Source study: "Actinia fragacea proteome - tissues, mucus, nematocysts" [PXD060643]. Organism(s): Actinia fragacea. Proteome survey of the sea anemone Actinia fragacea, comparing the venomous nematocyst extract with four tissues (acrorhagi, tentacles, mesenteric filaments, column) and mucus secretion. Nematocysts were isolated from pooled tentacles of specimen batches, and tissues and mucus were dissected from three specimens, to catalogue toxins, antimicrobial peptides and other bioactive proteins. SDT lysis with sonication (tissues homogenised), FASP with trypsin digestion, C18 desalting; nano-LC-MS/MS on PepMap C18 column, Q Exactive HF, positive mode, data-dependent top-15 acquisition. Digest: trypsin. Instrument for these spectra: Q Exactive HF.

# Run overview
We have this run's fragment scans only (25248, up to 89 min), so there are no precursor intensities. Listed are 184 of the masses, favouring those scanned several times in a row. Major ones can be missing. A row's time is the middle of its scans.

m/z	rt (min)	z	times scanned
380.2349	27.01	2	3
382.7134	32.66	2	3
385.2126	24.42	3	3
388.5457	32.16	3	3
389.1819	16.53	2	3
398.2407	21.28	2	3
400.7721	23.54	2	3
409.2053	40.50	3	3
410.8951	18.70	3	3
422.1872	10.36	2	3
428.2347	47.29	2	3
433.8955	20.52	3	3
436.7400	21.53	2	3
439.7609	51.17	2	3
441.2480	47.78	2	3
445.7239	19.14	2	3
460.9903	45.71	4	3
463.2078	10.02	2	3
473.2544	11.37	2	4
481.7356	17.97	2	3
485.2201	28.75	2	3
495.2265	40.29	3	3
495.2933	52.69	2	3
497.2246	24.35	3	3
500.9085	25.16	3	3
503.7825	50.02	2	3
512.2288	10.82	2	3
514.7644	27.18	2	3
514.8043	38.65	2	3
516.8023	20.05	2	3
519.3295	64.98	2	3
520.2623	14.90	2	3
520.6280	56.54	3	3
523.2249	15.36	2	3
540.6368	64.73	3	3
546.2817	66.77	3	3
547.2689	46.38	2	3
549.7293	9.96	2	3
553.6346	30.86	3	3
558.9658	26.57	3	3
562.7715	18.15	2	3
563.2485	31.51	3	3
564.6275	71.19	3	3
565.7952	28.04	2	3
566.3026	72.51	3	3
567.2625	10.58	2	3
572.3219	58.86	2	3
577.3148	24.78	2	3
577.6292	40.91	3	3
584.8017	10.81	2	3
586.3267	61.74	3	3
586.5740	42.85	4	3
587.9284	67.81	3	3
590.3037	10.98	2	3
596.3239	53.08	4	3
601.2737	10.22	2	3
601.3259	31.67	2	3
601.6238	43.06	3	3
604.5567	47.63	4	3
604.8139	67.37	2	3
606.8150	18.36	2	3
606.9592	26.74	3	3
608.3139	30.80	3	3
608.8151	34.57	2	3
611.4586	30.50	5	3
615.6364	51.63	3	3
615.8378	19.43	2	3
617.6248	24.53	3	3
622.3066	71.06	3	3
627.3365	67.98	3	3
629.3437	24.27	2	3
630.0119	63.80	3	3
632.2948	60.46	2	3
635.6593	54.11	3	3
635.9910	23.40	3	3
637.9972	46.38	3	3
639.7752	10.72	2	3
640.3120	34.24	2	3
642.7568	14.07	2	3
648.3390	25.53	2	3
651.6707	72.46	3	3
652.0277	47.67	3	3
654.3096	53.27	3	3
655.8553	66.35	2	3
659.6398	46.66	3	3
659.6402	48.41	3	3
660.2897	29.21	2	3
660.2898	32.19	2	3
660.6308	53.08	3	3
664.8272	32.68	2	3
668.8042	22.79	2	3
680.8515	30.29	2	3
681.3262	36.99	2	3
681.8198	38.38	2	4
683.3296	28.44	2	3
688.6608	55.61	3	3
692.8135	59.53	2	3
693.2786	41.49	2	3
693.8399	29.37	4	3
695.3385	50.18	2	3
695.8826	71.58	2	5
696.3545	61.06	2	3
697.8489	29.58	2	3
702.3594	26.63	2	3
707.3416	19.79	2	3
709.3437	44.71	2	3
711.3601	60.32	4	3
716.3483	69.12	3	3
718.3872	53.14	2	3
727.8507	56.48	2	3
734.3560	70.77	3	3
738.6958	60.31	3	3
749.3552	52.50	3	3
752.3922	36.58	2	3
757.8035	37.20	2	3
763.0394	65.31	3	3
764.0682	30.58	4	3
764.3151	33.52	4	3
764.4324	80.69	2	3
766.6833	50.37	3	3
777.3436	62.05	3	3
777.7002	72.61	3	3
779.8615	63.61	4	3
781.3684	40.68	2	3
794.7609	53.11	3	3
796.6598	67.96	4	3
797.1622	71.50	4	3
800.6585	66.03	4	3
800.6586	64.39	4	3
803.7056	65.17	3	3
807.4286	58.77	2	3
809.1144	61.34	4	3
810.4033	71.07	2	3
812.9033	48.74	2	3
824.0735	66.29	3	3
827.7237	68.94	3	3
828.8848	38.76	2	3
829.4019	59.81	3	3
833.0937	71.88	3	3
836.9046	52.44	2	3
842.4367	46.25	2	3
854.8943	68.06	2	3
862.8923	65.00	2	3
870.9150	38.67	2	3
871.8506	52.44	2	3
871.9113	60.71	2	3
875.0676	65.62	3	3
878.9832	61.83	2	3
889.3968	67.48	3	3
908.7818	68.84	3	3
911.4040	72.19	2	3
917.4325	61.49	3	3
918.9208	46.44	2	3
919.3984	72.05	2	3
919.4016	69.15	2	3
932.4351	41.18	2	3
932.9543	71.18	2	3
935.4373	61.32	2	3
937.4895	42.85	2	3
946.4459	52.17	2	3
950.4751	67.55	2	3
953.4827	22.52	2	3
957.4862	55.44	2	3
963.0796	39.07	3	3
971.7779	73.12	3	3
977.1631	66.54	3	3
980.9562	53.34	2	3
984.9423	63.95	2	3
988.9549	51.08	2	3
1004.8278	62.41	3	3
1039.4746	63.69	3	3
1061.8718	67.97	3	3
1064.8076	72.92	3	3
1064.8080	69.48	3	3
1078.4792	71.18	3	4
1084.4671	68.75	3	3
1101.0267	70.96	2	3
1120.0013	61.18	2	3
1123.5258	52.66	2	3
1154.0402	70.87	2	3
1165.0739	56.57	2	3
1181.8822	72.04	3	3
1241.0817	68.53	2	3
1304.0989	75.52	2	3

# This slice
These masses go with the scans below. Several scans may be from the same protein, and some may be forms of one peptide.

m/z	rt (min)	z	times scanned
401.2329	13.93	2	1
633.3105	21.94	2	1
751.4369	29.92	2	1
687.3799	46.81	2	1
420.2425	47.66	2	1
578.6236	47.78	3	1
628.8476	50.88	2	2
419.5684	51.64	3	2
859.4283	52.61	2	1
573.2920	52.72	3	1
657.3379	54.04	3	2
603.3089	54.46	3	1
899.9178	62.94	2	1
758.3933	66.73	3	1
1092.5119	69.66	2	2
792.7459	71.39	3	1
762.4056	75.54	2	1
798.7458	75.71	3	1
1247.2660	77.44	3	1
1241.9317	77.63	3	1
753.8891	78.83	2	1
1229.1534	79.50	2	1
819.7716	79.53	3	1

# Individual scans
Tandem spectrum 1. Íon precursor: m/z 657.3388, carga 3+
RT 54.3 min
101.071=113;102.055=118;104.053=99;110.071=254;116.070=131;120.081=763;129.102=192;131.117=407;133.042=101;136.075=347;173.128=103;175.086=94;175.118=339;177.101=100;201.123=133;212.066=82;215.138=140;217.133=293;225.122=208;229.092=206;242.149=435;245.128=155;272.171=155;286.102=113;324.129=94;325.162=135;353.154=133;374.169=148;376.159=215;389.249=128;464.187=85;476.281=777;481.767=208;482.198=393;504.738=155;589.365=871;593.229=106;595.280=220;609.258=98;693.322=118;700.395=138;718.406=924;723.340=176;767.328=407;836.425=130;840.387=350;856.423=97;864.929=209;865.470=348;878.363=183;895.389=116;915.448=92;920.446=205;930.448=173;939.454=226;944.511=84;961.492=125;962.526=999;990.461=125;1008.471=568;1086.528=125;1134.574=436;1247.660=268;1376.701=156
Peak assignments: y1 = 175.12; y3 = 389.25; y4 = 476.28; y5 = 589.37; y6 = 718.41; y7 = 865.47; y8 = 962.53; y8²⁺ = 481.77; y10 = 1134.57; y11 = 1247.66; y12 = 1376.70; y16²⁺ = 864.93; b2 = 242.15; b7 = 723.34; b8 = 836.43; b10 = 1008.47; b10²⁺ = 504.74; y6-H2O = 700.40; y8-H2O = 944.51; y17-NH3²⁺ = 920.45; b2-NH3 = 225.12; b10-H2O = 990.46; internal-IS-CO = 173.13; internal-IS = 201.12; internal-TI = 215.14; internal-PF-CO = 217.13; internal-PF = 245.13; internal-AAGH[Oxidation] = 353.15; internal-PFE = 374.17; Q immonium = 101.07; E immonium = 102.06; H immonium = 110.07; F immonium = 120.08
Call: IQAAGH[Oxidation]EIGDPFEISTIR
Assignment confidence: fair
Next best: none
From: Aminopeptidase W07G4.4 (LOC116302420, A0A6P8IMG4, Actinia tenebrosa), if the peptide is right

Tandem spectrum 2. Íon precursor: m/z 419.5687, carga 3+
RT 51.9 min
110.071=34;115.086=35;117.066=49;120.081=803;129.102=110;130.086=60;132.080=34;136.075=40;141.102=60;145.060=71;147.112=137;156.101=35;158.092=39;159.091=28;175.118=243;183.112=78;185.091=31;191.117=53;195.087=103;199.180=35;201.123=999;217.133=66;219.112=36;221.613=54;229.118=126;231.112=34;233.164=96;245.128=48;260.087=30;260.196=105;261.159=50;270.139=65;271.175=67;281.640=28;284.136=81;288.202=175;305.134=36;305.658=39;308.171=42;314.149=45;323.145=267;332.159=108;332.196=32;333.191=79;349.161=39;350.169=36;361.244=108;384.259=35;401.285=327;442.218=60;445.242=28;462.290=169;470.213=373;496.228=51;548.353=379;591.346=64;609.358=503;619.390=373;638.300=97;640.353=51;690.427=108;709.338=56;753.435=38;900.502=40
Peak assignments: y1 = 175.12; y2 = 288.20; y3 = 401.29; y4 = 548.35; y5 = 619.39; y6 = 690.43; b2 = 195.09; b3 = 323.15; b4 = 470.21; b5²⁺ = 284.14; b6 = 638.30; b7 = 709.34; y1-NH3 = 158.09; y2-NH3 = 271.18; y3-NH3 = 384.26; b3-H2O = 305.13; a4 = 442.22; internal-AF-CO = 191.12; internal-FP-CO = 217.13; internal-AF = 219.11; internal-FL-CO = 233.16; internal-FP = 245.13; internal-FL = 261.16; internal-AFL = 332.20; H immonium = 110.07; F immonium = 120.08
Call: GHQFPAAFLIR
Assignment confidence: firm
Next best: none
From: Aminopeptidase W07G4.4 (LOC116302420, A0A6P8IMG4, Actinia tenebrosa)

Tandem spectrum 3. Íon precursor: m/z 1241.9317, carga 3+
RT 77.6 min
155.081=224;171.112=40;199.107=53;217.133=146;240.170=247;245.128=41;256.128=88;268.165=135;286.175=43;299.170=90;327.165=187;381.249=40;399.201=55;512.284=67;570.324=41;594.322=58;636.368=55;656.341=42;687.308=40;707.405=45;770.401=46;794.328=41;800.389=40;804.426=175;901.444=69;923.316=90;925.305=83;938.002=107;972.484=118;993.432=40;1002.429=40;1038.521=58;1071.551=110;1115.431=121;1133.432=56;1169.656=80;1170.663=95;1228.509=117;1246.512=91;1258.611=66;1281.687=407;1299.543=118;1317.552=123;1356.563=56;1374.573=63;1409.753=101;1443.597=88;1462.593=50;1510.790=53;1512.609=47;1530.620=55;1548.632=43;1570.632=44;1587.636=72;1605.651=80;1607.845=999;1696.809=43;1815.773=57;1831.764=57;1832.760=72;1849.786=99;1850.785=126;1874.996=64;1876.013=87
Peak assignments: y4 = 570.32; y6 = 770.40; y7 = 901.44; y8 = 972.48; y9 = 1071.55; y11 = 1281.69; y13 = 1409.75; y14 = 1510.79; y15 = 1607.85; y15²⁺ = 804.43; y18 = 1875.00; y18²⁺ = 938.00; b9 = 1133.43; b10 = 1246.51; b11 = 1317.55; b12 = 1374.57; b14 = 1548.63; b15 = 1605.65; b17 = 1849.79; b19²⁺ = 1002.43; b9-H2O = 1115.43; b10-H2O = 1228.51; b11-H2O = 1299.54; b12-H2O = 1356.56; b13-H2O = 1443.60; b14-H2O = 1530.62; b15-H2O = 1587.64; b15-H2O²⁺ = 794.33; b17-H2O = 1831.76; b19-H2O²⁺ = 993.43; a2 = 199.11; internal-GP = 155.08; internal-GI = 171.11; internal-PF-CO = 217.13; internal-PF = 245.13; internal-PTG = 256.13; internal-PGI = 268.17; internal-PTGA = 327.17; internal-APIV = 381.25; internal-GPFP = 399.20; internal-PFPGI = 512.28; b17-H2O 13C = 1832.76; b17 13C = 1850.79; y18 13C = 1876.01
Call: EPIC[Carbamidomethyl]FSHM[Oxidation]DIAGSSGPFPGIPTGAPIVAMAEYFLK
Assignment confidence: firm
Next best: none
From: Aminopeptidase W07G4.4 (LOC116302420, A0A6P8IMG4, Actinia tenebrosa)

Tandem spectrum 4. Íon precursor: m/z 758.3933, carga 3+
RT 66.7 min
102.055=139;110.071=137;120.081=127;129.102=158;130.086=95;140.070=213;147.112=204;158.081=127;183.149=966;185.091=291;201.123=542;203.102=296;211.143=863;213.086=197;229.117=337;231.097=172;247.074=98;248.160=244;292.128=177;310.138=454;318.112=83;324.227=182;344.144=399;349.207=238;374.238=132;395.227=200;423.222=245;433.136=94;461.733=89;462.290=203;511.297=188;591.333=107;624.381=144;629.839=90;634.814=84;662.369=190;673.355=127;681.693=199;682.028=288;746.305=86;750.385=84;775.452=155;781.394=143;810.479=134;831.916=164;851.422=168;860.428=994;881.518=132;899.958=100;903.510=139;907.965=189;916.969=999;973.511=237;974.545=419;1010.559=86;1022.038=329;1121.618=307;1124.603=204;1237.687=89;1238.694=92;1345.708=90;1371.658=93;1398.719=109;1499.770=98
Peak assignments: y1 = 147.11; y2 = 248.16; y3 = 349.21; y4 = 462.29; y5 = 591.33; y6 = 662.37; y7 = 775.45; y8 = 903.51; y9 = 974.55; y10 = 1121.62; y11²⁺ = 629.84; y12 = 1345.71; y12²⁺ = 673.36; y14²⁺ = 781.39; y15²⁺ = 831.92; y16²⁺ = 860.43; y17²⁺ = 916.97; y18²⁺ = 973.51; y19²⁺ = 1022.04; y19³⁺ = 681.69; b2 = 231.10; y1-H2O = 129.10; y1-NH3 = 130.09; y16-H2O²⁺ = 851.42; y17-H2O²⁺ = 907.97; b2-H2O = 213.09; b3-H2O = 310.14; b4-H2O = 423.22; a1 = 102.06; a2 = 203.10; internal-PL-CO = 183.15; internal-PL = 211.14; internal-PLL = 324.23; H immonium = 110.07; F immonium = 120.08; y19³⁺ 13C = 682.03
Call: ETPLLGTSESHFAQLAELTTK
Assignment confidence: firm
Next best: none
From: Kynurenine--oxoglutarate transaminase 3-like (LOC116293035, A0A6P8HMP6, Actinia tenebrosa)
Likely also present: VEDMADLTC[Carbamidomethyl]LNEASVLHNLK, 3+, precursor 758.04. Ions: b2 = 229.12; b3 = 344.14; y3 = 374.24; y4 = 511.30; y5 = 624.38; y7 = 810.48; y8 = 881.52; y9 = 1010.56; y10 = 1124.60; y11 = 1237.69

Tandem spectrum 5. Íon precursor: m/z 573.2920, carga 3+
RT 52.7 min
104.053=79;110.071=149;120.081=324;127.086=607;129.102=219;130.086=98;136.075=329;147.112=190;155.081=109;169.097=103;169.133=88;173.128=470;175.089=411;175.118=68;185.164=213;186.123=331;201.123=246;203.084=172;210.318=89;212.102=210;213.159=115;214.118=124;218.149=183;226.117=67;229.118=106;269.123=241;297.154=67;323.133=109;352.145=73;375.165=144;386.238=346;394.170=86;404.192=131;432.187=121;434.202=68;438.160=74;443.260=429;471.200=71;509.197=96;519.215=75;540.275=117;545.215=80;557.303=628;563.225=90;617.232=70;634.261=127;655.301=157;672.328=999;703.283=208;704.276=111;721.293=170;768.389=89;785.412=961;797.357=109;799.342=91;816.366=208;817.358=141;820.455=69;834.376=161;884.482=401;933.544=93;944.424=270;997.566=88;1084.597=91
Peak assignments: y1 = 147.11; y2 = 218.15; y4 = 386.24; y5 = 443.26; y6 = 557.30; y7 = 672.33; y8 = 785.41; y9 = 884.48; y10 = 997.57; y11 = 1084.60; b2 = 203.08; b5 = 471.20; b6 = 634.26; b7 = 721.29; b8 = 834.38; y1-H2O = 129.10; y1-NH3 = 130.09; y2-NH3 = 201.12; y6-NH3 = 540.28; y7-NH3 = 655.30; y8-NH3 = 768.39; b6-NH3 = 617.23; b7-H2O = 703.28; b8-H2O = 816.37; b8-NH3 = 817.36; a2 = 175.09; internal-GP-CO = 127.09; internal-GP = 155.08; internal-PA = 169.10; internal-IV-CO = 185.16; internal-PN = 212.10; internal-IV = 213.16; internal-GPA = 226.12; internal-LD = 229.12; internal-GPN = 269.12; internal-GPAA = 297.15; internal-PNY = 375.17; internal-GPNY = 432.19; M immonium = 104.05; Y immonium = 136.08
Call: AMGPNYSIVLDNGPAAK
Assignment confidence: firm
Next best: none
From: Aminopeptidase W07G4.4 (LOC116302420, A0A6P8IMG4, Actinia tenebrosa)

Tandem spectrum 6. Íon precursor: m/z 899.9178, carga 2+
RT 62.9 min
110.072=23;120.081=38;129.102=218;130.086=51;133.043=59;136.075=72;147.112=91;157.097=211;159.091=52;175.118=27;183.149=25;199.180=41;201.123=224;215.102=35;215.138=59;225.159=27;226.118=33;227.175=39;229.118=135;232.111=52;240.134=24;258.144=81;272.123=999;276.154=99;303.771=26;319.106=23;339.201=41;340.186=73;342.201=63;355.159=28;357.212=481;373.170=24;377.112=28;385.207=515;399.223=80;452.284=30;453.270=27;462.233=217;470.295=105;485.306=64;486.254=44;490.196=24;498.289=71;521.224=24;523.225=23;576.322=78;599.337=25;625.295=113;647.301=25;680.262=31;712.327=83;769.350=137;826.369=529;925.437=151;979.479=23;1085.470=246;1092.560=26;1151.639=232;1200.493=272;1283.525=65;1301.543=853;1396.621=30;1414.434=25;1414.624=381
Peak assignments: y1 = 147.11; y2 = 276.15; y3 = 462.23; y4 = 625.30; y5 = 712.33; y6 = 769.35; y7 = 826.37; y8 = 925.44; y9 = 1085.47; y10 = 1200.49; y11 = 1301.54; y12 = 1414.62; b2 = 157.10; b3 = 272.12; b4 = 385.21; b5 = 498.29; b6 = 599.34; y1-NH3 = 130.09; y2-H2O = 258.14; y11-H2O = 1283.53; y12-H2O = 1396.62; a2 = 129.10; a4 = 357.21; a5 = 470.30; internal-II-CO = 199.18; internal-DI-CO = 201.12; internal-VD = 215.10; internal-IT = 215.14; internal-II = 227.18; internal-DI = 229.12; internal-DII = 342.20; internal-TDC[Carbamidomethyl] = 377.11; internal-ITDC[Carbamidomethyl] = 490.20; C(cam) immonium = 133.04; Y immonium = 136.08; W immonium = 159.09
Call: GVDIITDC[Carbamidomethyl]VGGSYWEK
Assignment confidence: firm
Next best: none
From: Quinone oxidoreductase PIG3-like (LOC116297390, A0A6P8I8P8, Actinia tenebrosa)

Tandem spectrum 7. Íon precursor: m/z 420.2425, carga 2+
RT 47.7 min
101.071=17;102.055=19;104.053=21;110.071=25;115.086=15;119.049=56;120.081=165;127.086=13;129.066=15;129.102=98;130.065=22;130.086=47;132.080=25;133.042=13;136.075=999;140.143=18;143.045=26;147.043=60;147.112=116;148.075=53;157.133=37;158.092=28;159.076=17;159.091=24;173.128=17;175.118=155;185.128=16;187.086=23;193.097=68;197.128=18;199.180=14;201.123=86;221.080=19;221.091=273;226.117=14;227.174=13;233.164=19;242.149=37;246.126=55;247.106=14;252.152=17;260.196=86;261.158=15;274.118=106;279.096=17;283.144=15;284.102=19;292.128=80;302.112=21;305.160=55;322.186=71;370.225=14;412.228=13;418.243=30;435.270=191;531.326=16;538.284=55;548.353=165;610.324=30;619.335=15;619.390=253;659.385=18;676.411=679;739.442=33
Peak assignments: y1 = 175.12; y2 = 322.19; y3 = 435.27; y4 = 548.35; y5 = 619.39; y6 = 676.41; b2 = 221.09; b3 = 292.13; y1-NH3 = 158.09; y2-NH3 = 305.16; y3-NH3 = 418.24; y4-NH3 = 531.33; y6-NH3 = 659.39; b3-H2O = 274.12; a2 = 193.10; internal-GA-CO = 101.07; internal-GA = 129.07; internal-AI-CO = 157.13; internal-AI = 185.13; internal-IL-CO = 199.18; internal-IL = 227.17; internal-LF-CO = 233.16; internal-GAI = 242.15; internal-LF = 261.16; F immonium = 120.08; Y immonium = 136.08
Call: YGAILFR
Assignment confidence: firm
Next best: none
From: Uncharacterized protein LOC116306607 isoform X1 (LOC116306607, A0A6P8J3G7, Actinia tenebrosa)

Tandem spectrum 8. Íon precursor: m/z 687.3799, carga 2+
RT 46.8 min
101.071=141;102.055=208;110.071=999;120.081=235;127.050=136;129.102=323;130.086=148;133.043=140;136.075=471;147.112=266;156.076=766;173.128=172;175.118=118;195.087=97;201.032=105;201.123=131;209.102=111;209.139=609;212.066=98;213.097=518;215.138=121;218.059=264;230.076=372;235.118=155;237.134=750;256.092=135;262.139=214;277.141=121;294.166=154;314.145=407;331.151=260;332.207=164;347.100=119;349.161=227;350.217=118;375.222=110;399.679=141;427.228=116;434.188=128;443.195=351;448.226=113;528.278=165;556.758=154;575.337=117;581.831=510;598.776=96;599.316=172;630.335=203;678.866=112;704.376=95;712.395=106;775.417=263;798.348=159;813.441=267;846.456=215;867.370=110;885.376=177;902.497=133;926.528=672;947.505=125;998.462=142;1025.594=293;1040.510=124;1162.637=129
Peak assignments: y1 = 156.08; y2 = 213.10; y3 = 314.15; y4 = 427.23; y5 = 528.28; y6 = 599.32; y7 = 712.40; y8 = 813.44; y9 = 926.53; y10 = 1025.59; y11²⁺ = 581.83; b3 = 349.16; b4 = 448.23; y2-H2O = 195.09; b3-H2O = 331.15; precursor-NH3²⁺ = 678.87; internal-HVI = 350.22; H immonium = 110.07
Call: NPHVITIATLTGH
Assignment confidence: firm
Next best: none
From: Aminopeptidase W07G4.4 (LOC116302420, A0A6P8IMG4, Actinia tenebrosa)

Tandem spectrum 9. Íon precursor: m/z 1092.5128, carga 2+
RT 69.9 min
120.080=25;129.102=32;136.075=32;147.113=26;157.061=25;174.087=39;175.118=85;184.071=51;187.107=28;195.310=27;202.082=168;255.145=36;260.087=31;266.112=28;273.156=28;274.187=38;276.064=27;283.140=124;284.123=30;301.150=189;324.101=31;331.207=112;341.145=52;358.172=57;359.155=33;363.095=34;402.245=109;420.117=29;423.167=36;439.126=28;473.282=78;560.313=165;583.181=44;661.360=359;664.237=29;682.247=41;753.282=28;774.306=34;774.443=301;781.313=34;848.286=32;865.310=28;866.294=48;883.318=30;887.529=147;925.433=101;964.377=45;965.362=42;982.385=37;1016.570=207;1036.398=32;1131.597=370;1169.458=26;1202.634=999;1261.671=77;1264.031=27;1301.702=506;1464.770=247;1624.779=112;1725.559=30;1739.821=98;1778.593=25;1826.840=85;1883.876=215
Peak assignments: y1 = 175.12; y2 = 274.19; y3 = 331.21; y4 = 402.25; y5 = 473.28; y6 = 560.31; y7 = 661.36; y8 = 774.44; y9 = 887.53; y10 = 1016.57; y11 = 1131.60; y12 = 1202.63; y13 = 1301.70; y14 = 1464.77; y16 = 1739.82; y17 = 1826.84; y18 = 1883.88; b2 = 202.08; b3 = 301.15; b4 = 358.17; b8 = 883.32; b9 = 982.39; b2-H2O = 184.07; b3-H2O = 283.14; b3-NH3 = 284.12; b4-NH3 = 341.15; b8-H2O = 865.31; b8-NH3 = 866.29; b9-H2O = 964.38; b9-NH3 = 965.36; b10-NH3 = 1036.40; a2 = 174.09; a3 = 273.16; internal-SV = 187.11; internal-GSD = 260.09; internal-DC[Carbamidomethyl] = 276.06; internal-C[Carbamidomethyl]Y = 324.10; internal-VGSD = 359.16; internal-SDC[Carbamidomethyl] = 363.10; internal-GSDC[Carbamidomethyl] = 420.12; internal-C[Carbamidomethyl]YV = 423.17; internal-DC[Carbamidomethyl]Y = 439.13; Y immonium = 136.08
Call: NSVGSDC[Carbamidomethyl]YVADEIITSAAGVR
Assignment confidence: firm
Next best: none
From: Aminopeptidase W07G4.4 (LOC116302420, A0A6P8IMG4, Actinia tenebrosa)

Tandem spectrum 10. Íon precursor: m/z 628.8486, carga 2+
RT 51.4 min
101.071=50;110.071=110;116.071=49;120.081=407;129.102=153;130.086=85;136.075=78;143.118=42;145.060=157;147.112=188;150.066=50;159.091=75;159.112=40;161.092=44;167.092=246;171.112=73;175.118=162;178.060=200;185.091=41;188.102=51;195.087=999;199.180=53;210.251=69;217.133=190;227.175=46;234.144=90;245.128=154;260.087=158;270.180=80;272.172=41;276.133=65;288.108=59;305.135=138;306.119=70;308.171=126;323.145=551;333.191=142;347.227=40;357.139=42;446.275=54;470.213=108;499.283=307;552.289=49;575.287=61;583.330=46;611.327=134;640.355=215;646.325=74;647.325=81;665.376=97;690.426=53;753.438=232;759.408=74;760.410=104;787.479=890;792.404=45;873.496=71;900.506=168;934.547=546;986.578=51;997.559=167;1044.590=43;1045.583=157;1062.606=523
Same neutral mass as scan 2, at another charge. Recurring here: that scan's b2, b3, b4, y1 and y6.
Peak assignments: y1 = 175.12; y6 = 690.43; y7 = 787.48; y8 = 934.55; y9 = 1062.61; b2 = 195.09; b3 = 323.15; b4 = 470.21; y9-NH3 = 1045.58; b3-H2O = 305.14; b3-NH3 = 306.12; a2 = 167.09; internal-LI-CO = 199.18; internal-FP-CO = 217.13; internal-LI = 227.18; internal-FP = 245.13; internal-QF = 276.13; Q immonium = 101.07; H immonium = 110.07; F immonium = 120.08
Call: GHQFPAAFLIR
Assignment confidence: firm
Next best: none
From: Aminopeptidase W07G4.4 (LOC116302420, A0A6P8IMG4, Actinia tenebrosa)

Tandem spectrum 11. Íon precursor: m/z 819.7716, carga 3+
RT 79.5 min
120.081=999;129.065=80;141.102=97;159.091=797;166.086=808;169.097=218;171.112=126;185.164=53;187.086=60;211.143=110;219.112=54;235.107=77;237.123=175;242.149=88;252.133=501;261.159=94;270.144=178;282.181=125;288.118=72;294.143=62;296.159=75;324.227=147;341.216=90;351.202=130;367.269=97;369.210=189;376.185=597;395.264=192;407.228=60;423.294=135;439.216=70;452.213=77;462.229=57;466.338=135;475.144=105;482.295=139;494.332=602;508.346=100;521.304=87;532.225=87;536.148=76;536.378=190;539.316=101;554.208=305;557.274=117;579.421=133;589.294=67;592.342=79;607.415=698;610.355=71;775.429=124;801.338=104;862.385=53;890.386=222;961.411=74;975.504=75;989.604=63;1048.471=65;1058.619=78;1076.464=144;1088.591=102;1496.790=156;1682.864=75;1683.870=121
Peak assignments: y1 = 166.09; y2 = 237.12; y3 = 294.14; y4 = 407.23; y8 = 775.43; b2 = 169.10; b3 = 282.18; b4 = 395.26; b5 = 494.33; b6 = 607.42; b10 = 989.60; b15 = 1496.79; b16 = 1682.86; y2-H2O = 219.11; b11-H2O = 1058.62; a2 = 141.10; a4 = 367.27; a5 = 466.34; a6 = 579.42; internal-GA = 129.07; internal-LG = 171.11; internal-PL = 211.14; internal-SF = 235.11; internal-LGA = 242.15; internal-PAT-H2O = 252.13; internal-PAT = 270.14; internal-PPT = 296.16; internal-PLL = 324.23; internal-VLGA = 341.22; internal-PATV = 369.21; internal-PLLV = 423.29; internal-PATVL = 482.30; internal-PLLVI = 536.38; internal-PATVLG = 539.32; F immonium = 120.08; W immonium = 159.09; b16 13C = 1683.87
Call: APLLVIPPTSSFSDAWPATVLGAF
Assignment confidence: firm
Next best: none
From: Aminopeptidase W07G4.4 (LOC116302420, A0A6P8IMG4, Actinia tenebrosa)

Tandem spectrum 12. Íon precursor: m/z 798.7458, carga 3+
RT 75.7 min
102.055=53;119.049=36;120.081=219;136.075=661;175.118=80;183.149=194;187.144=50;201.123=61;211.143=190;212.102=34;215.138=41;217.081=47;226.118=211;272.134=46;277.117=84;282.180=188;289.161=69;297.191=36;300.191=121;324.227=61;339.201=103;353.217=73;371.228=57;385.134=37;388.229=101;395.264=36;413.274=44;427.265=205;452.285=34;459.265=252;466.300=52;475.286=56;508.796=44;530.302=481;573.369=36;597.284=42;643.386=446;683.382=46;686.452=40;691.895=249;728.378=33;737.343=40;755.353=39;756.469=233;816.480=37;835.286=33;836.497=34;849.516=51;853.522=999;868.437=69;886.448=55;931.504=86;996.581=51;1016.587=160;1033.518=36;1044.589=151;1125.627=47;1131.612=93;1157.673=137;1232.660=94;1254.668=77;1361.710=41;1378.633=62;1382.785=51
Peak assignments: y1 = 175.12; y2 = 289.16; y3 = 388.23; y4 = 459.27; y5 = 530.30; y6 = 643.39; y7 = 756.47; y8 = 853.52; y8²⁺ = 427.27; y9 = 1016.59; y9²⁺ = 508.80; y10 = 1131.61; y11 = 1232.66; y12 = 1361.71; b2 = 201.12; b3 = 300.19; b4 = 413.27; b7 = 728.38; b9 = 886.45; b10 = 1033.52; b13 = 1378.63; y2-NH3 = 272.13; y8-NH3 = 836.50; b3-H2O = 282.18; b4-H2O = 395.26; b5-H2O = 466.30; b9-H2O = 868.44; internal-PL-CO = 183.15; internal-PL = 211.14; internal-ES = 217.08; internal-FE = 277.12; internal-PLL = 324.23; internal-SVLA = 371.23; E immonium = 102.06; F immonium = 120.08; Y immonium = 136.08
Call: ISVLADESAFETDYPLLAAVNR
Assignment confidence: firm
Next best: none
From: Aminopeptidase W07G4.4 (LOC116302420, A0A6P8IMG4, Actinia tenebrosa)

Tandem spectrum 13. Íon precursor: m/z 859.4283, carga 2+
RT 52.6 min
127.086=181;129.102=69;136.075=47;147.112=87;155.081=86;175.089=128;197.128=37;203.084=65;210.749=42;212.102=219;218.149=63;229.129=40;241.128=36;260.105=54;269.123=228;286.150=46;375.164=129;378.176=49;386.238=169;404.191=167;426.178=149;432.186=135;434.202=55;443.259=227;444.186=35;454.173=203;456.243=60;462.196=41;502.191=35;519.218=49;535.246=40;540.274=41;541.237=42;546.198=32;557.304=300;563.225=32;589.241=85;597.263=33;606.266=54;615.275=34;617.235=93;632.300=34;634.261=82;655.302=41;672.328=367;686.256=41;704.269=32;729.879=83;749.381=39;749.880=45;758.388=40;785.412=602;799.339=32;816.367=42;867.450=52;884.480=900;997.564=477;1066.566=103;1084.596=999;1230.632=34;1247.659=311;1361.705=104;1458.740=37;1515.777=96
Same neutral mass as scan 5, in a different charge state and at about the same time. Recurring here: scan 5's y4, y5, y6, y7, y8, y9, y10 and y11.
Peak assignments: y1 = 147.11; y2 = 218.15; y4 = 386.24; y5 = 443.26; y6 = 557.30; y7 = 672.33; y8 = 785.41; y9 = 884.48; y10 = 997.56; y11 = 1084.60; y12 = 1247.66; y13 = 1361.71; y14 = 1458.74; y14²⁺ = 729.88; y15 = 1515.78; y15²⁺ = 758.39; b2 = 203.08; b3 = 260.11; b6 = 634.26; y1-H2O = 129.10; y6-NH3 = 540.27; y7-NH3 = 655.30; y9-NH3 = 867.45; y12-NH3 = 1230.63; y15-H2O²⁺ = 749.38; y15-NH3²⁺ = 749.88; b5-NH3 = 454.17; b6-NH3 = 617.24; b7-NH3 = 704.27; b8-H2O = 816.37; a2 = 175.09; a6 = 606.27; internal-GP-CO = 127.09; internal-GP = 155.08; internal-PN = 212.10; internal-GPN = 269.12; internal-PNY = 375.16; internal-GPNY = 432.19; internal-PNYS = 462.20; Y immonium = 136.08
Call: AMGPNYSIVLDNGPAAK
Assignment confidence: good
Next best: none
From: Aminopeptidase W07G4.4 (LOC116302420, A0A6P8IMG4, Actinia tenebrosa)

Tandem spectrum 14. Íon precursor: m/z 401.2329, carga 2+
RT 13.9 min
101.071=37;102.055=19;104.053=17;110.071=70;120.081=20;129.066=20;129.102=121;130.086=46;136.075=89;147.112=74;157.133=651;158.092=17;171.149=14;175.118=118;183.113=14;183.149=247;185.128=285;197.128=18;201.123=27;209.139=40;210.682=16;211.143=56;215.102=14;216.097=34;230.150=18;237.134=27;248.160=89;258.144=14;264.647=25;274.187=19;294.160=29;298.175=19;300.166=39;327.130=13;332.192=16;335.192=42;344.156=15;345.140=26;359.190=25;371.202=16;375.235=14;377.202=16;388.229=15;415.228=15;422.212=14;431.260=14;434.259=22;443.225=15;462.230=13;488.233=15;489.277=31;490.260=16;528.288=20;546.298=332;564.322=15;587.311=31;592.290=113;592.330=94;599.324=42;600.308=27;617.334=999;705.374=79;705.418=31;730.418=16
Peak assignments: y1 = 175.12; y2 = 274.19; y3 = 388.23; y4 = 489.28; y5 = 546.30; y6 = 617.33; y7 = 730.42; b2 = 185.13; y1-NH3 = 158.09; y3-NH3 = 371.20; y5-H2O²⁺ = 264.65; y6-H2O = 599.32; y6-NH3 = 600.31; y6-H2O²⁺ = 300.17; a2 = 157.13; internal-AG-CO = 101.07; internal-AG = 129.07; internal-TN = 216.10; internal-AGTN = 344.16
Call: ALAGTNVR
Assignment confidence: firm
Next best: none
From: Kynurenine--oxoglutarate transaminase 3-like (LOC116293035, A0A6P8HMP6, Actinia tenebrosa)

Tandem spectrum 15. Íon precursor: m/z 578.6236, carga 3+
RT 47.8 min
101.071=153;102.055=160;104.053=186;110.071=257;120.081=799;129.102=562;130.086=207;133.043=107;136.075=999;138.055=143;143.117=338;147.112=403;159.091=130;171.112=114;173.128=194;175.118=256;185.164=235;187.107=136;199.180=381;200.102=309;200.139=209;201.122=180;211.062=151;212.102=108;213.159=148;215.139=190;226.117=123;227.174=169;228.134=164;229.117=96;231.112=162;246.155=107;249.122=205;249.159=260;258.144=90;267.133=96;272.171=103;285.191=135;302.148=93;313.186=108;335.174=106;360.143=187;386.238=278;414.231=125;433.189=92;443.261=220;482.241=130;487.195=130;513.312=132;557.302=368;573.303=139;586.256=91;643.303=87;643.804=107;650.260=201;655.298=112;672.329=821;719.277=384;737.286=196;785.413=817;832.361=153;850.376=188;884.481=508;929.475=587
Compared with scan 5, the neutral mass is about 15.99 Da heavier. The peaks in common include that scan's y1, y4, y5, y6, y7, y8 and y9. Moved by the same mass: scan 5's b5 to 487.20, b6 to 650.26, b7 to 737.29, b8 to 850.38.
Peak assignments: y1 = 147.11; y4 = 386.24; y5 = 443.26; y6 = 557.30; y7 = 672.33; y8 = 785.41; y9 = 884.48; b5 = 487.20; b6 = 650.26; b7 = 737.29; b8 = 850.38; y1-H2O = 129.10; y1-NH3 = 130.09; y2-H2O = 200.14; y2-NH3 = 201.12; y7-NH3 = 655.30; b3-CH4SO = 212.10; b6-CH4SO = 586.26; b7-H2O = 719.28; b8-H2O = 832.36; internal-IV-CO = 185.16; internal-IV = 213.16; internal-GPA = 226.12; internal-LD = 229.12; M immonium = 104.05; Y immonium = 136.08
Call: AM[Oxidation]GPNYSIVLDNGPAAK
Assignment confidence: firm
Next best: none
From: Aminopeptidase W07G4.4 (LOC116302420, A0A6P8IMG4, Actinia tenebrosa)

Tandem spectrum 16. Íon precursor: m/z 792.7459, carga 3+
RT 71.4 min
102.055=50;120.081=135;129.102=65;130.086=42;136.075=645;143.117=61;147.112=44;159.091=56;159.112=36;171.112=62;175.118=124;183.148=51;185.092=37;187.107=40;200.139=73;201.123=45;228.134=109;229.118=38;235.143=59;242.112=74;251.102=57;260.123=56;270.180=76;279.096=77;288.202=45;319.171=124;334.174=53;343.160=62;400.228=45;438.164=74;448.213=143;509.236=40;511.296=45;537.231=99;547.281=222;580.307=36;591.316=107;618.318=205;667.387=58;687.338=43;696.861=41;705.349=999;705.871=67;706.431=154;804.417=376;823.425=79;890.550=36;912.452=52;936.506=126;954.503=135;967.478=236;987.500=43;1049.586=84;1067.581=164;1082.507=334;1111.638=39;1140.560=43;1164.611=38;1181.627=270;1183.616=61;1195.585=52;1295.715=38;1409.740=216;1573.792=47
Peak assignments: y1 = 175.12; y3 = 319.17; y4 = 448.21; y5 = 547.28; y6 = 618.32; y7 = 705.35; y8 = 804.42; y9 = 967.48; y10 = 1082.51; y11 = 1195.59; b2 = 171.11; b3 = 270.18; b6 = 667.39; b9 = 954.50; b10 = 1067.58; b11 = 1181.63; b11²⁺ = 591.32; b13 = 1409.74; y7-H2O = 687.34; b13-NH3²⁺ = 696.86; a2 = 143.12; internal-VS-CO = 159.11; internal-VS = 187.11; internal-LN-CO = 200.14; internal-ID-CO = 201.12; internal-LN = 228.13; internal-ID = 229.12; internal-DY-CO = 251.10; internal-DY = 279.10; internal-NID = 343.16; E immonium = 102.06; F immonium = 120.08; Y immonium = 136.08
Call: LGVFLHGTELNIDYVSAVESGR
Assignment confidence: firm
Next best: none
From: Aminopeptidase W07G4.4 (LOC116302420, A0A6P8IMG4, Actinia tenebrosa)

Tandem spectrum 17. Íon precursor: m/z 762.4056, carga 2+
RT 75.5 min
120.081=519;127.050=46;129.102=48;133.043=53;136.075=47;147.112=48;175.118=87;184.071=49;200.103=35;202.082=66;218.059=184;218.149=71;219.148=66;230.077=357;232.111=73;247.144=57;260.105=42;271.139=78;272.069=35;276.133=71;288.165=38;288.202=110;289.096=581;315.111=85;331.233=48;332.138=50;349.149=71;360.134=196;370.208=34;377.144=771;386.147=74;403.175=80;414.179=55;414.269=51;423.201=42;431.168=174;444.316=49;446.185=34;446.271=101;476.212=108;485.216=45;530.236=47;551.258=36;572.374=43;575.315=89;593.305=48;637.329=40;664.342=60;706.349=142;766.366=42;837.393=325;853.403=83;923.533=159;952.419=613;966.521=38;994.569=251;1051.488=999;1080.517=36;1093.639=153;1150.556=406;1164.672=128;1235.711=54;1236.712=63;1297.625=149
Peak assignments: y1 = 147.11; y2 = 218.15; y3 = 331.23; y4 = 444.32; y5 = 572.37; y8 = 923.53; y9 = 994.57; y10 = 1093.64; y11 = 1164.67; y12 = 1235.71; b2 = 218.06; b3 = 289.10; b4 = 360.13; b5 = 431.17; b6 = 530.24; y1-H2O = 129.10; a1 = 133.04; a4 = 332.14; a5 = 403.18; internal-GAA = 200.10; internal-GAAA = 271.14; internal-AGF = 276.13; internal-FFQ = 423.20; F immonium = 120.08; y12 13C = 1236.71
Call: C[Carbamidomethyl]GAAAVAGFFQILAK
Assignment confidence: firm
Next best: none
From: Aminopeptidase W07G4.4 (LOC116302420, A0A6P8IMG4, Actinia tenebrosa)

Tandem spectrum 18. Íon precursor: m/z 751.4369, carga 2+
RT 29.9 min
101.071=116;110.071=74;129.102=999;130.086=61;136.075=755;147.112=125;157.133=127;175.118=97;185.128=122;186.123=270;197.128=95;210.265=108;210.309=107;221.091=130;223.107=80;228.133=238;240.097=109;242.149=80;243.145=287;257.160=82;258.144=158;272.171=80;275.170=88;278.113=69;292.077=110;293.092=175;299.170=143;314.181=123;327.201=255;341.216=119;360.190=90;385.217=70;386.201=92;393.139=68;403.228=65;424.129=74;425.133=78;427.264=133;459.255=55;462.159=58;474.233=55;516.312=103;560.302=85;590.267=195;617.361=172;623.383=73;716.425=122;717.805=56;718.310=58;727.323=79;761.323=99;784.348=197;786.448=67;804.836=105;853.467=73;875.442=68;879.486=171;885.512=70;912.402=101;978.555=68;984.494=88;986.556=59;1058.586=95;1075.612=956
Peak assignments: y1 = 147.11; y2 = 275.17; y3 = 403.23; y4 = 516.31; y5 = 617.36; y6 = 716.43; y7 = 879.49; y8 = 978.56; y9 = 1075.61; b2 = 185.13; b3 = 242.15; b4 = 299.17; b5 = 427.26; b7 = 623.38; b8 = 786.45; b9 = 885.51; b10 = 986.56; y1-H2O = 129.10; y1-NH3 = 130.09; y2-H2O = 257.16; y2-NH3 = 258.14; y3-NH3 = 386.20; y9-NH3 = 1058.59; b8-NH3²⁺ = 385.22; a2 = 157.13; internal-GK = 186.12; internal-PV = 197.13; internal-GGK = 243.15; internal-AGGK = 314.18; internal-PVY = 360.19; internal-PVYV = 459.26; internal-PVYVT = 560.30; Q immonium = 101.07; Y immonium = 136.08
Call: LAGGKPVYVTLQQK
Assignment confidence: good
Next best: none
From: Kynurenine--oxoglutarate transaminase 3-like (LOC116293035, A0A6P8HMP6, Actinia tenebrosa)

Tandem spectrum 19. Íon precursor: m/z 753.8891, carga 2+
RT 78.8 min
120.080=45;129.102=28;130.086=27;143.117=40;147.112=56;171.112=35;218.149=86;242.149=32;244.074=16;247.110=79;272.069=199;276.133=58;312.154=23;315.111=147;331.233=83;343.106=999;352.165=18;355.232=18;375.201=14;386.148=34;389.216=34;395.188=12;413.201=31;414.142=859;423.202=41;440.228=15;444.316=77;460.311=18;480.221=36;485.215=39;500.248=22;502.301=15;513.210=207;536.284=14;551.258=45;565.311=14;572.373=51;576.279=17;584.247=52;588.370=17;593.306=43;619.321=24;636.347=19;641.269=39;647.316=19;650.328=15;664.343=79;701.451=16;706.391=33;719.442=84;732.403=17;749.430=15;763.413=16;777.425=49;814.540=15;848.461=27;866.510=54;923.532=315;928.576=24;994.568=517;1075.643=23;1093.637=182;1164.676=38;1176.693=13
Relative to scan 17, the neutral mass is about 17.03 Da lighter. The peaks in common include that scan's y2, y3, y4, y5, y8, y9, y10 and y11. Shifted by that mass: that scan's b3 to 272.07, b4 to 343.11, b5 to 414.14, b6 to 513.21.
Peak assignments: y1 = 147.11; y2 = 218.15; y3 = 331.23; y4 = 444.32; y5 = 572.37; y6 = 719.44; y7 = 866.51; y8 = 923.53; y9 = 994.57; y10 = 1093.64; y11 = 1164.68; b3 = 272.07; b4 = 343.11; b5 = 414.14; b6 = 513.21; b7 = 584.25; b8 = 641.27; y1-H2O = 129.10; y1-NH3 = 130.09; a3 = 244.07; a4 = 315.11; a5 = 386.15; a6 = 485.22; internal-AV-CO = 143.12; internal-AV = 171.11; internal-QI = 242.15; internal-FQ = 276.13; internal-GFF = 352.17; internal-QIL = 355.23; internal-VAGF = 375.20; internal-FQI = 389.22; internal-FFQ = 423.20; internal-GFFQ = 480.22; internal-FQIL = 502.30; internal-FFQI = 536.28; F immonium = 120.08
Call: C[Pyro-carbamidomethyl]GAAAVAGFFQILAK
Assignment confidence: fair
Next best: none
From: Aminopeptidase W07G4.4 (LOC116302420, A0A6P8IMG4, Actinia tenebrosa), if the peptide is right

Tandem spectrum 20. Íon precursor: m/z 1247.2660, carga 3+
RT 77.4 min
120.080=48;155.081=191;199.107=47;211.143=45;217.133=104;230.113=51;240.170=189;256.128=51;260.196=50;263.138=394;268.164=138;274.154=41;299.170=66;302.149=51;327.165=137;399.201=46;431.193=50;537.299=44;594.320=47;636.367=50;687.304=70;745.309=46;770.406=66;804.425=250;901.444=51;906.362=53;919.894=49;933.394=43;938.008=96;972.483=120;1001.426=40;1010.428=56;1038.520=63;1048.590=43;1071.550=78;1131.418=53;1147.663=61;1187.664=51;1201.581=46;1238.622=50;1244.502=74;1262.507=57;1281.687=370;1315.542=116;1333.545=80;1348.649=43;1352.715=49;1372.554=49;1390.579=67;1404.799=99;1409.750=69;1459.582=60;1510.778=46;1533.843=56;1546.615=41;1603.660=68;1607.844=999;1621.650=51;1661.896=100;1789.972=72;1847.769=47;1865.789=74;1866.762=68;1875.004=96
Peak assignments: y2 = 260.20; y6 = 770.41; y7 = 901.44; y8 = 972.48; y9 = 1071.55; y11 = 1281.69; y12 = 1352.72; y13 = 1409.75; y14 = 1510.78; y15 = 1607.84; y15²⁺ = 804.43; y18 = 1875.00; y18²⁺ = 938.01; b10 = 1262.51; b11 = 1333.55; b12 = 1390.58; b15 = 1621.65; b17 = 1865.79; b17²⁺ = 933.39; b19²⁺ = 1010.43; b9-H2O = 1131.42; b10-H2O = 1244.50; b11-H2O = 1315.54; b12-H2O = 1372.55; b13-H2O = 1459.58; b14-H2O = 1546.62; b15-H2O = 1603.66; b17-H2O = 1847.77; b19-H2O²⁺ = 1001.43; internal-GP = 155.08; internal-PT = 199.11; internal-IP = 211.14; internal-TGA = 230.11; internal-PTG = 256.13; internal-PGI = 268.16; internal-GPF = 302.15; internal-PTGA = 327.17; internal-GPFP = 399.20; internal-PTGAPI = 537.30; F immonium = 120.08
Call: EP[Oxidation]IC[Carbamidomethyl]FSHM[Oxidation]DIAGSSGPFPGIPTGAPIVAMAEYFLK
Assignment confidence: speculative
Next best: EPIC[Carbamidomethyl]FSH[Oxidation]M[Oxidation]DIAGSSGPFPGIPTGAPIVAMAEYFLK, speculative
From: Aminopeptidase W07G4.4 (LOC116302420, A0A6P8IMG4, Actinia tenebrosa), if the peptide is right

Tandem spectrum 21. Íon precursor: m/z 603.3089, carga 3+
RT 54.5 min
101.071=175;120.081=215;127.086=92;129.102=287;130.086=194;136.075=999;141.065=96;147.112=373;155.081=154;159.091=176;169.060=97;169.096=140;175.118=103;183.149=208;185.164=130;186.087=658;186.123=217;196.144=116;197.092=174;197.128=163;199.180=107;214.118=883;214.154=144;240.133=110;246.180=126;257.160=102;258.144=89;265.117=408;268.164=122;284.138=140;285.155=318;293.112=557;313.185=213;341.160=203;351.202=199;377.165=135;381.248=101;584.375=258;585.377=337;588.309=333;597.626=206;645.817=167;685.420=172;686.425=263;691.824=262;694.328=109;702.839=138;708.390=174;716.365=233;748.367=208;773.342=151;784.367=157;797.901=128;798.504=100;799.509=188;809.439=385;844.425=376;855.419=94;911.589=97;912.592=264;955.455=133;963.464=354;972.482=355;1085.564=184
Peak assignments: none
Call: unidentified
Several fragments fit a peptide of similar m/z: ANVVGPWIQQQGENLR, 3+, precursor 603.65. Ions: y1 = 175.12; b2 = 186.09; b3 = 285.16; y5 = 588.31; y6 = 716.37; y7 = 844.43; y8 = 972.48; y9 = 1085.56

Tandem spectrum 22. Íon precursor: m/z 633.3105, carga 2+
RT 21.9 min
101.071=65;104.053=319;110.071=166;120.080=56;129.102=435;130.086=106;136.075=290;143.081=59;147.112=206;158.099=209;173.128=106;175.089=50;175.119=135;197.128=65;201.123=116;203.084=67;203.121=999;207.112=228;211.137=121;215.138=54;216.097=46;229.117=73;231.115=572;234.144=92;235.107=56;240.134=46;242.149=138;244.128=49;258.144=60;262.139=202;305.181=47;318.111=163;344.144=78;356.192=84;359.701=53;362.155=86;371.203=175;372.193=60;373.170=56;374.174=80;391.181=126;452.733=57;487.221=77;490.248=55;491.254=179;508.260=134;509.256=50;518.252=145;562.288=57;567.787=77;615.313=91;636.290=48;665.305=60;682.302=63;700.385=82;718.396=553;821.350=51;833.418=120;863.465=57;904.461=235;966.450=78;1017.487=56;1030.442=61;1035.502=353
Peak assignments: y1 = 147.11; y2 = 234.14; y3 = 371.20; y4 = 508.26; y6 = 718.40; y6²⁺ = 359.70; y7 = 833.42; y8 = 904.46; y8²⁺ = 452.73; y9 = 1035.50; y9²⁺ = 518.25; y10²⁺ = 567.79; b2 = 231.12; b3 = 362.16; y1-H2O = 129.10; y1-NH3 = 130.09; y4-H2O = 490.25; y6-H2O = 700.39; y9-H2O = 1017.49; b3-H2O = 344.14; a2 = 203.12; internal-MA-CO = 175.09; internal-MA = 203.08; internal-MAD = 318.11; M immonium = 104.05; H immonium = 110.07
Call: MVMADPLHHSK
Assignment confidence: firm
Next best: none
From: Aminopeptidase W07G4.4 (LOC116302420, A0A6P8IMG4, Actinia tenebrosa)

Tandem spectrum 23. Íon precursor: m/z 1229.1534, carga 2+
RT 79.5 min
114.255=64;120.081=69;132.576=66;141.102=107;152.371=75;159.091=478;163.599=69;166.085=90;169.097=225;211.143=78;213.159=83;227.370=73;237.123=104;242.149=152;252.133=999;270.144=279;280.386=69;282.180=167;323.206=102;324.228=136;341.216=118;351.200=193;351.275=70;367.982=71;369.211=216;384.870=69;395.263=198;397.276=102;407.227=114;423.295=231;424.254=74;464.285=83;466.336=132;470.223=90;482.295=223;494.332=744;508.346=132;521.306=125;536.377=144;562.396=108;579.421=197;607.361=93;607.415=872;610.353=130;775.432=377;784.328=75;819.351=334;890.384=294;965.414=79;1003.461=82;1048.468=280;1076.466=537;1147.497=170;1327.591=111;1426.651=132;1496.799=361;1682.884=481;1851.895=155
The same neutral mass as scan 11, in a different charge state and at about the same time. Recurring here: scan 11's b5, b6, b15, b16, y1, y2, y4 and y8.
Peak assignments: y1 = 166.09; y2 = 237.12; y4 = 407.23; y8 = 775.43; b2 = 169.10; b3 = 282.18; b4 = 395.26; b5 = 494.33; b6 = 607.42; b15 = 1496.80; b16 = 1682.88; a2 = 141.10; a5 = 466.34; a6 = 579.42; internal-LGA = 242.15; internal-PAT-H2O = 252.13; internal-PAT = 270.14; internal-PLL = 324.23; internal-VLGA = 341.22; internal-PATV = 369.21; internal-PLLV = 423.30; internal-PPTSS = 470.22; internal-PATVL = 482.30; internal-PLLVI = 536.38; F immonium = 120.08; W immonium = 159.09
Call: APLLVIPPTSSFSDAWPATVLGAF
Assignment confidence: good
Next best: none
From: Aminopeptidase W07G4.4 (LOC116302420, A0A6P8IMG4, Actinia tenebrosa)

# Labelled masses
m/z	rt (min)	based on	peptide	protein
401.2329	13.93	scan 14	ALAGTNVR	Kynurenine--oxoglutarate transaminase 3-like (A0A6P8HMP6)
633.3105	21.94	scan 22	MVMADPLHHSK	Aminopeptidase W07G4.4 (A0A6P8IMG4)
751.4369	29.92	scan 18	LAGGKPVYVTLQQK	Kynurenine--oxoglutarate transaminase 3-like (A0A6P8HMP6)
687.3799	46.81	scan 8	NPHVITIATLTGH	Aminopeptidase W07G4.4 (A0A6P8IMG4)
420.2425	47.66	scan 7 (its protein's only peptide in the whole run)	YGAILFR	Uncharacterized protein LOC116306607 isoform X1 (A0A6P8J3G7) (rests on one peptide)
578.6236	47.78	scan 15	AM[Oxidation]GPNYSIVLDNGPAAK	Aminopeptidase W07G4.4 (A0A6P8IMG4)
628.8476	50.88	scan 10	GHQFPAAFLIR	Aminopeptidase W07G4.4 (A0A6P8IMG4)
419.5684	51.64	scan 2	GHQFPAAFLIR	Aminopeptidase W07G4.4 (A0A6P8IMG4)
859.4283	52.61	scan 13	AMGPNYSIVLDNGPAAK	Aminopeptidase W07G4.4 (A0A6P8IMG4)
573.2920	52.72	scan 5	AMGPNYSIVLDNGPAAK	Aminopeptidase W07G4.4 (A0A6P8IMG4)
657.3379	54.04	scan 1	IQAAGH[Oxidation]EIGDPFEISTIR (uncertain)	Aminopeptidase W07G4.4 (A0A6P8IMG4), if the peptide is right
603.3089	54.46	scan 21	unknown	-
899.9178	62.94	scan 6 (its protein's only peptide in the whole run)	GVDIITDC[Carbamidomethyl]VGGSYWEK	Quinone oxidoreductase PIG3-like (A0A6P8I8P8) (rests on one peptide)
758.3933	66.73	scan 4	ETPLLGTSESHFAQLAELTTK	Kynurenine--oxoglutarate transaminase 3-like (A0A6P8HMP6)
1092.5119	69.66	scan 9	NSVGSDC[Carbamidomethyl]YVADEIITSAAGVR	Aminopeptidase W07G4.4 (A0A6P8IMG4)
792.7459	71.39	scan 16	LGVFLHGTELNIDYVSAVESGR	Aminopeptidase W07G4.4 (A0A6P8IMG4)
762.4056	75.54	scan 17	C[Carbamidomethyl]GAAAVAGFFQILAK	Aminopeptidase W07G4.4 (A0A6P8IMG4)
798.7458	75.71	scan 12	ISVLADESAFETDYPLLAAVNR	Aminopeptidase W07G4.4 (A0A6P8IMG4)
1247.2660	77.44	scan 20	EP[Oxidation]IC[Carbamidomethyl]FSHM[Oxidation]DIAGSSGPFPGIPTGAPIVAMAEYFLK (only a guess)	Aminopeptidase W07G4.4 (A0A6P8IMG4), if the peptide is right
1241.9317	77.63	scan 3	EPIC[Carbamidomethyl]FSHM[Oxidation]DIAGSSGPFPGIPTGAPIVAMAEYFLK	Aminopeptidase W07G4.4 (A0A6P8IMG4)
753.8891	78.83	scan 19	C[Pyro-carbamidomethyl]GAAAVAGFFQILAK (uncertain)	Aminopeptidase W07G4.4 (A0A6P8IMG4), if the peptide is right
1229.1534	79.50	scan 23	APLLVIPPTSSFSDAWPATVLGAF	Aminopeptidase W07G4.4 (A0A6P8IMG4)
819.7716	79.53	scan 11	APLLVIPPTSSFSDAWPATVLGAF	Aminopeptidase W07G4.4 (A0A6P8IMG4)

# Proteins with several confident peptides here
- Scans 2, 3, 5, 8, 9, 10, 11, 12, 13, 15, 16, 17, 22 and 23: 10 peptides of Aminopeptidase W07G4.4 (LOC116302420, A0A6P8IMG4, Actinia tenebrosa). These scans cover residues 108-131, 154-175, 209-230, 287-301, 318-338, 350-360, 368-380, 384-400, 454-464 and 477-511 of its 514 residues. Scans 1, 19 and 20 may belong here too.
- Scans 4, 14 and 18: 3 peptides of Kynurenine--oxoglutarate transaminase 3-like (LOC116293035, A0A6P8HMP6, Actinia tenebrosa). These scans cover residues 189-202, 346-366 and 443-450 of its 472 residues.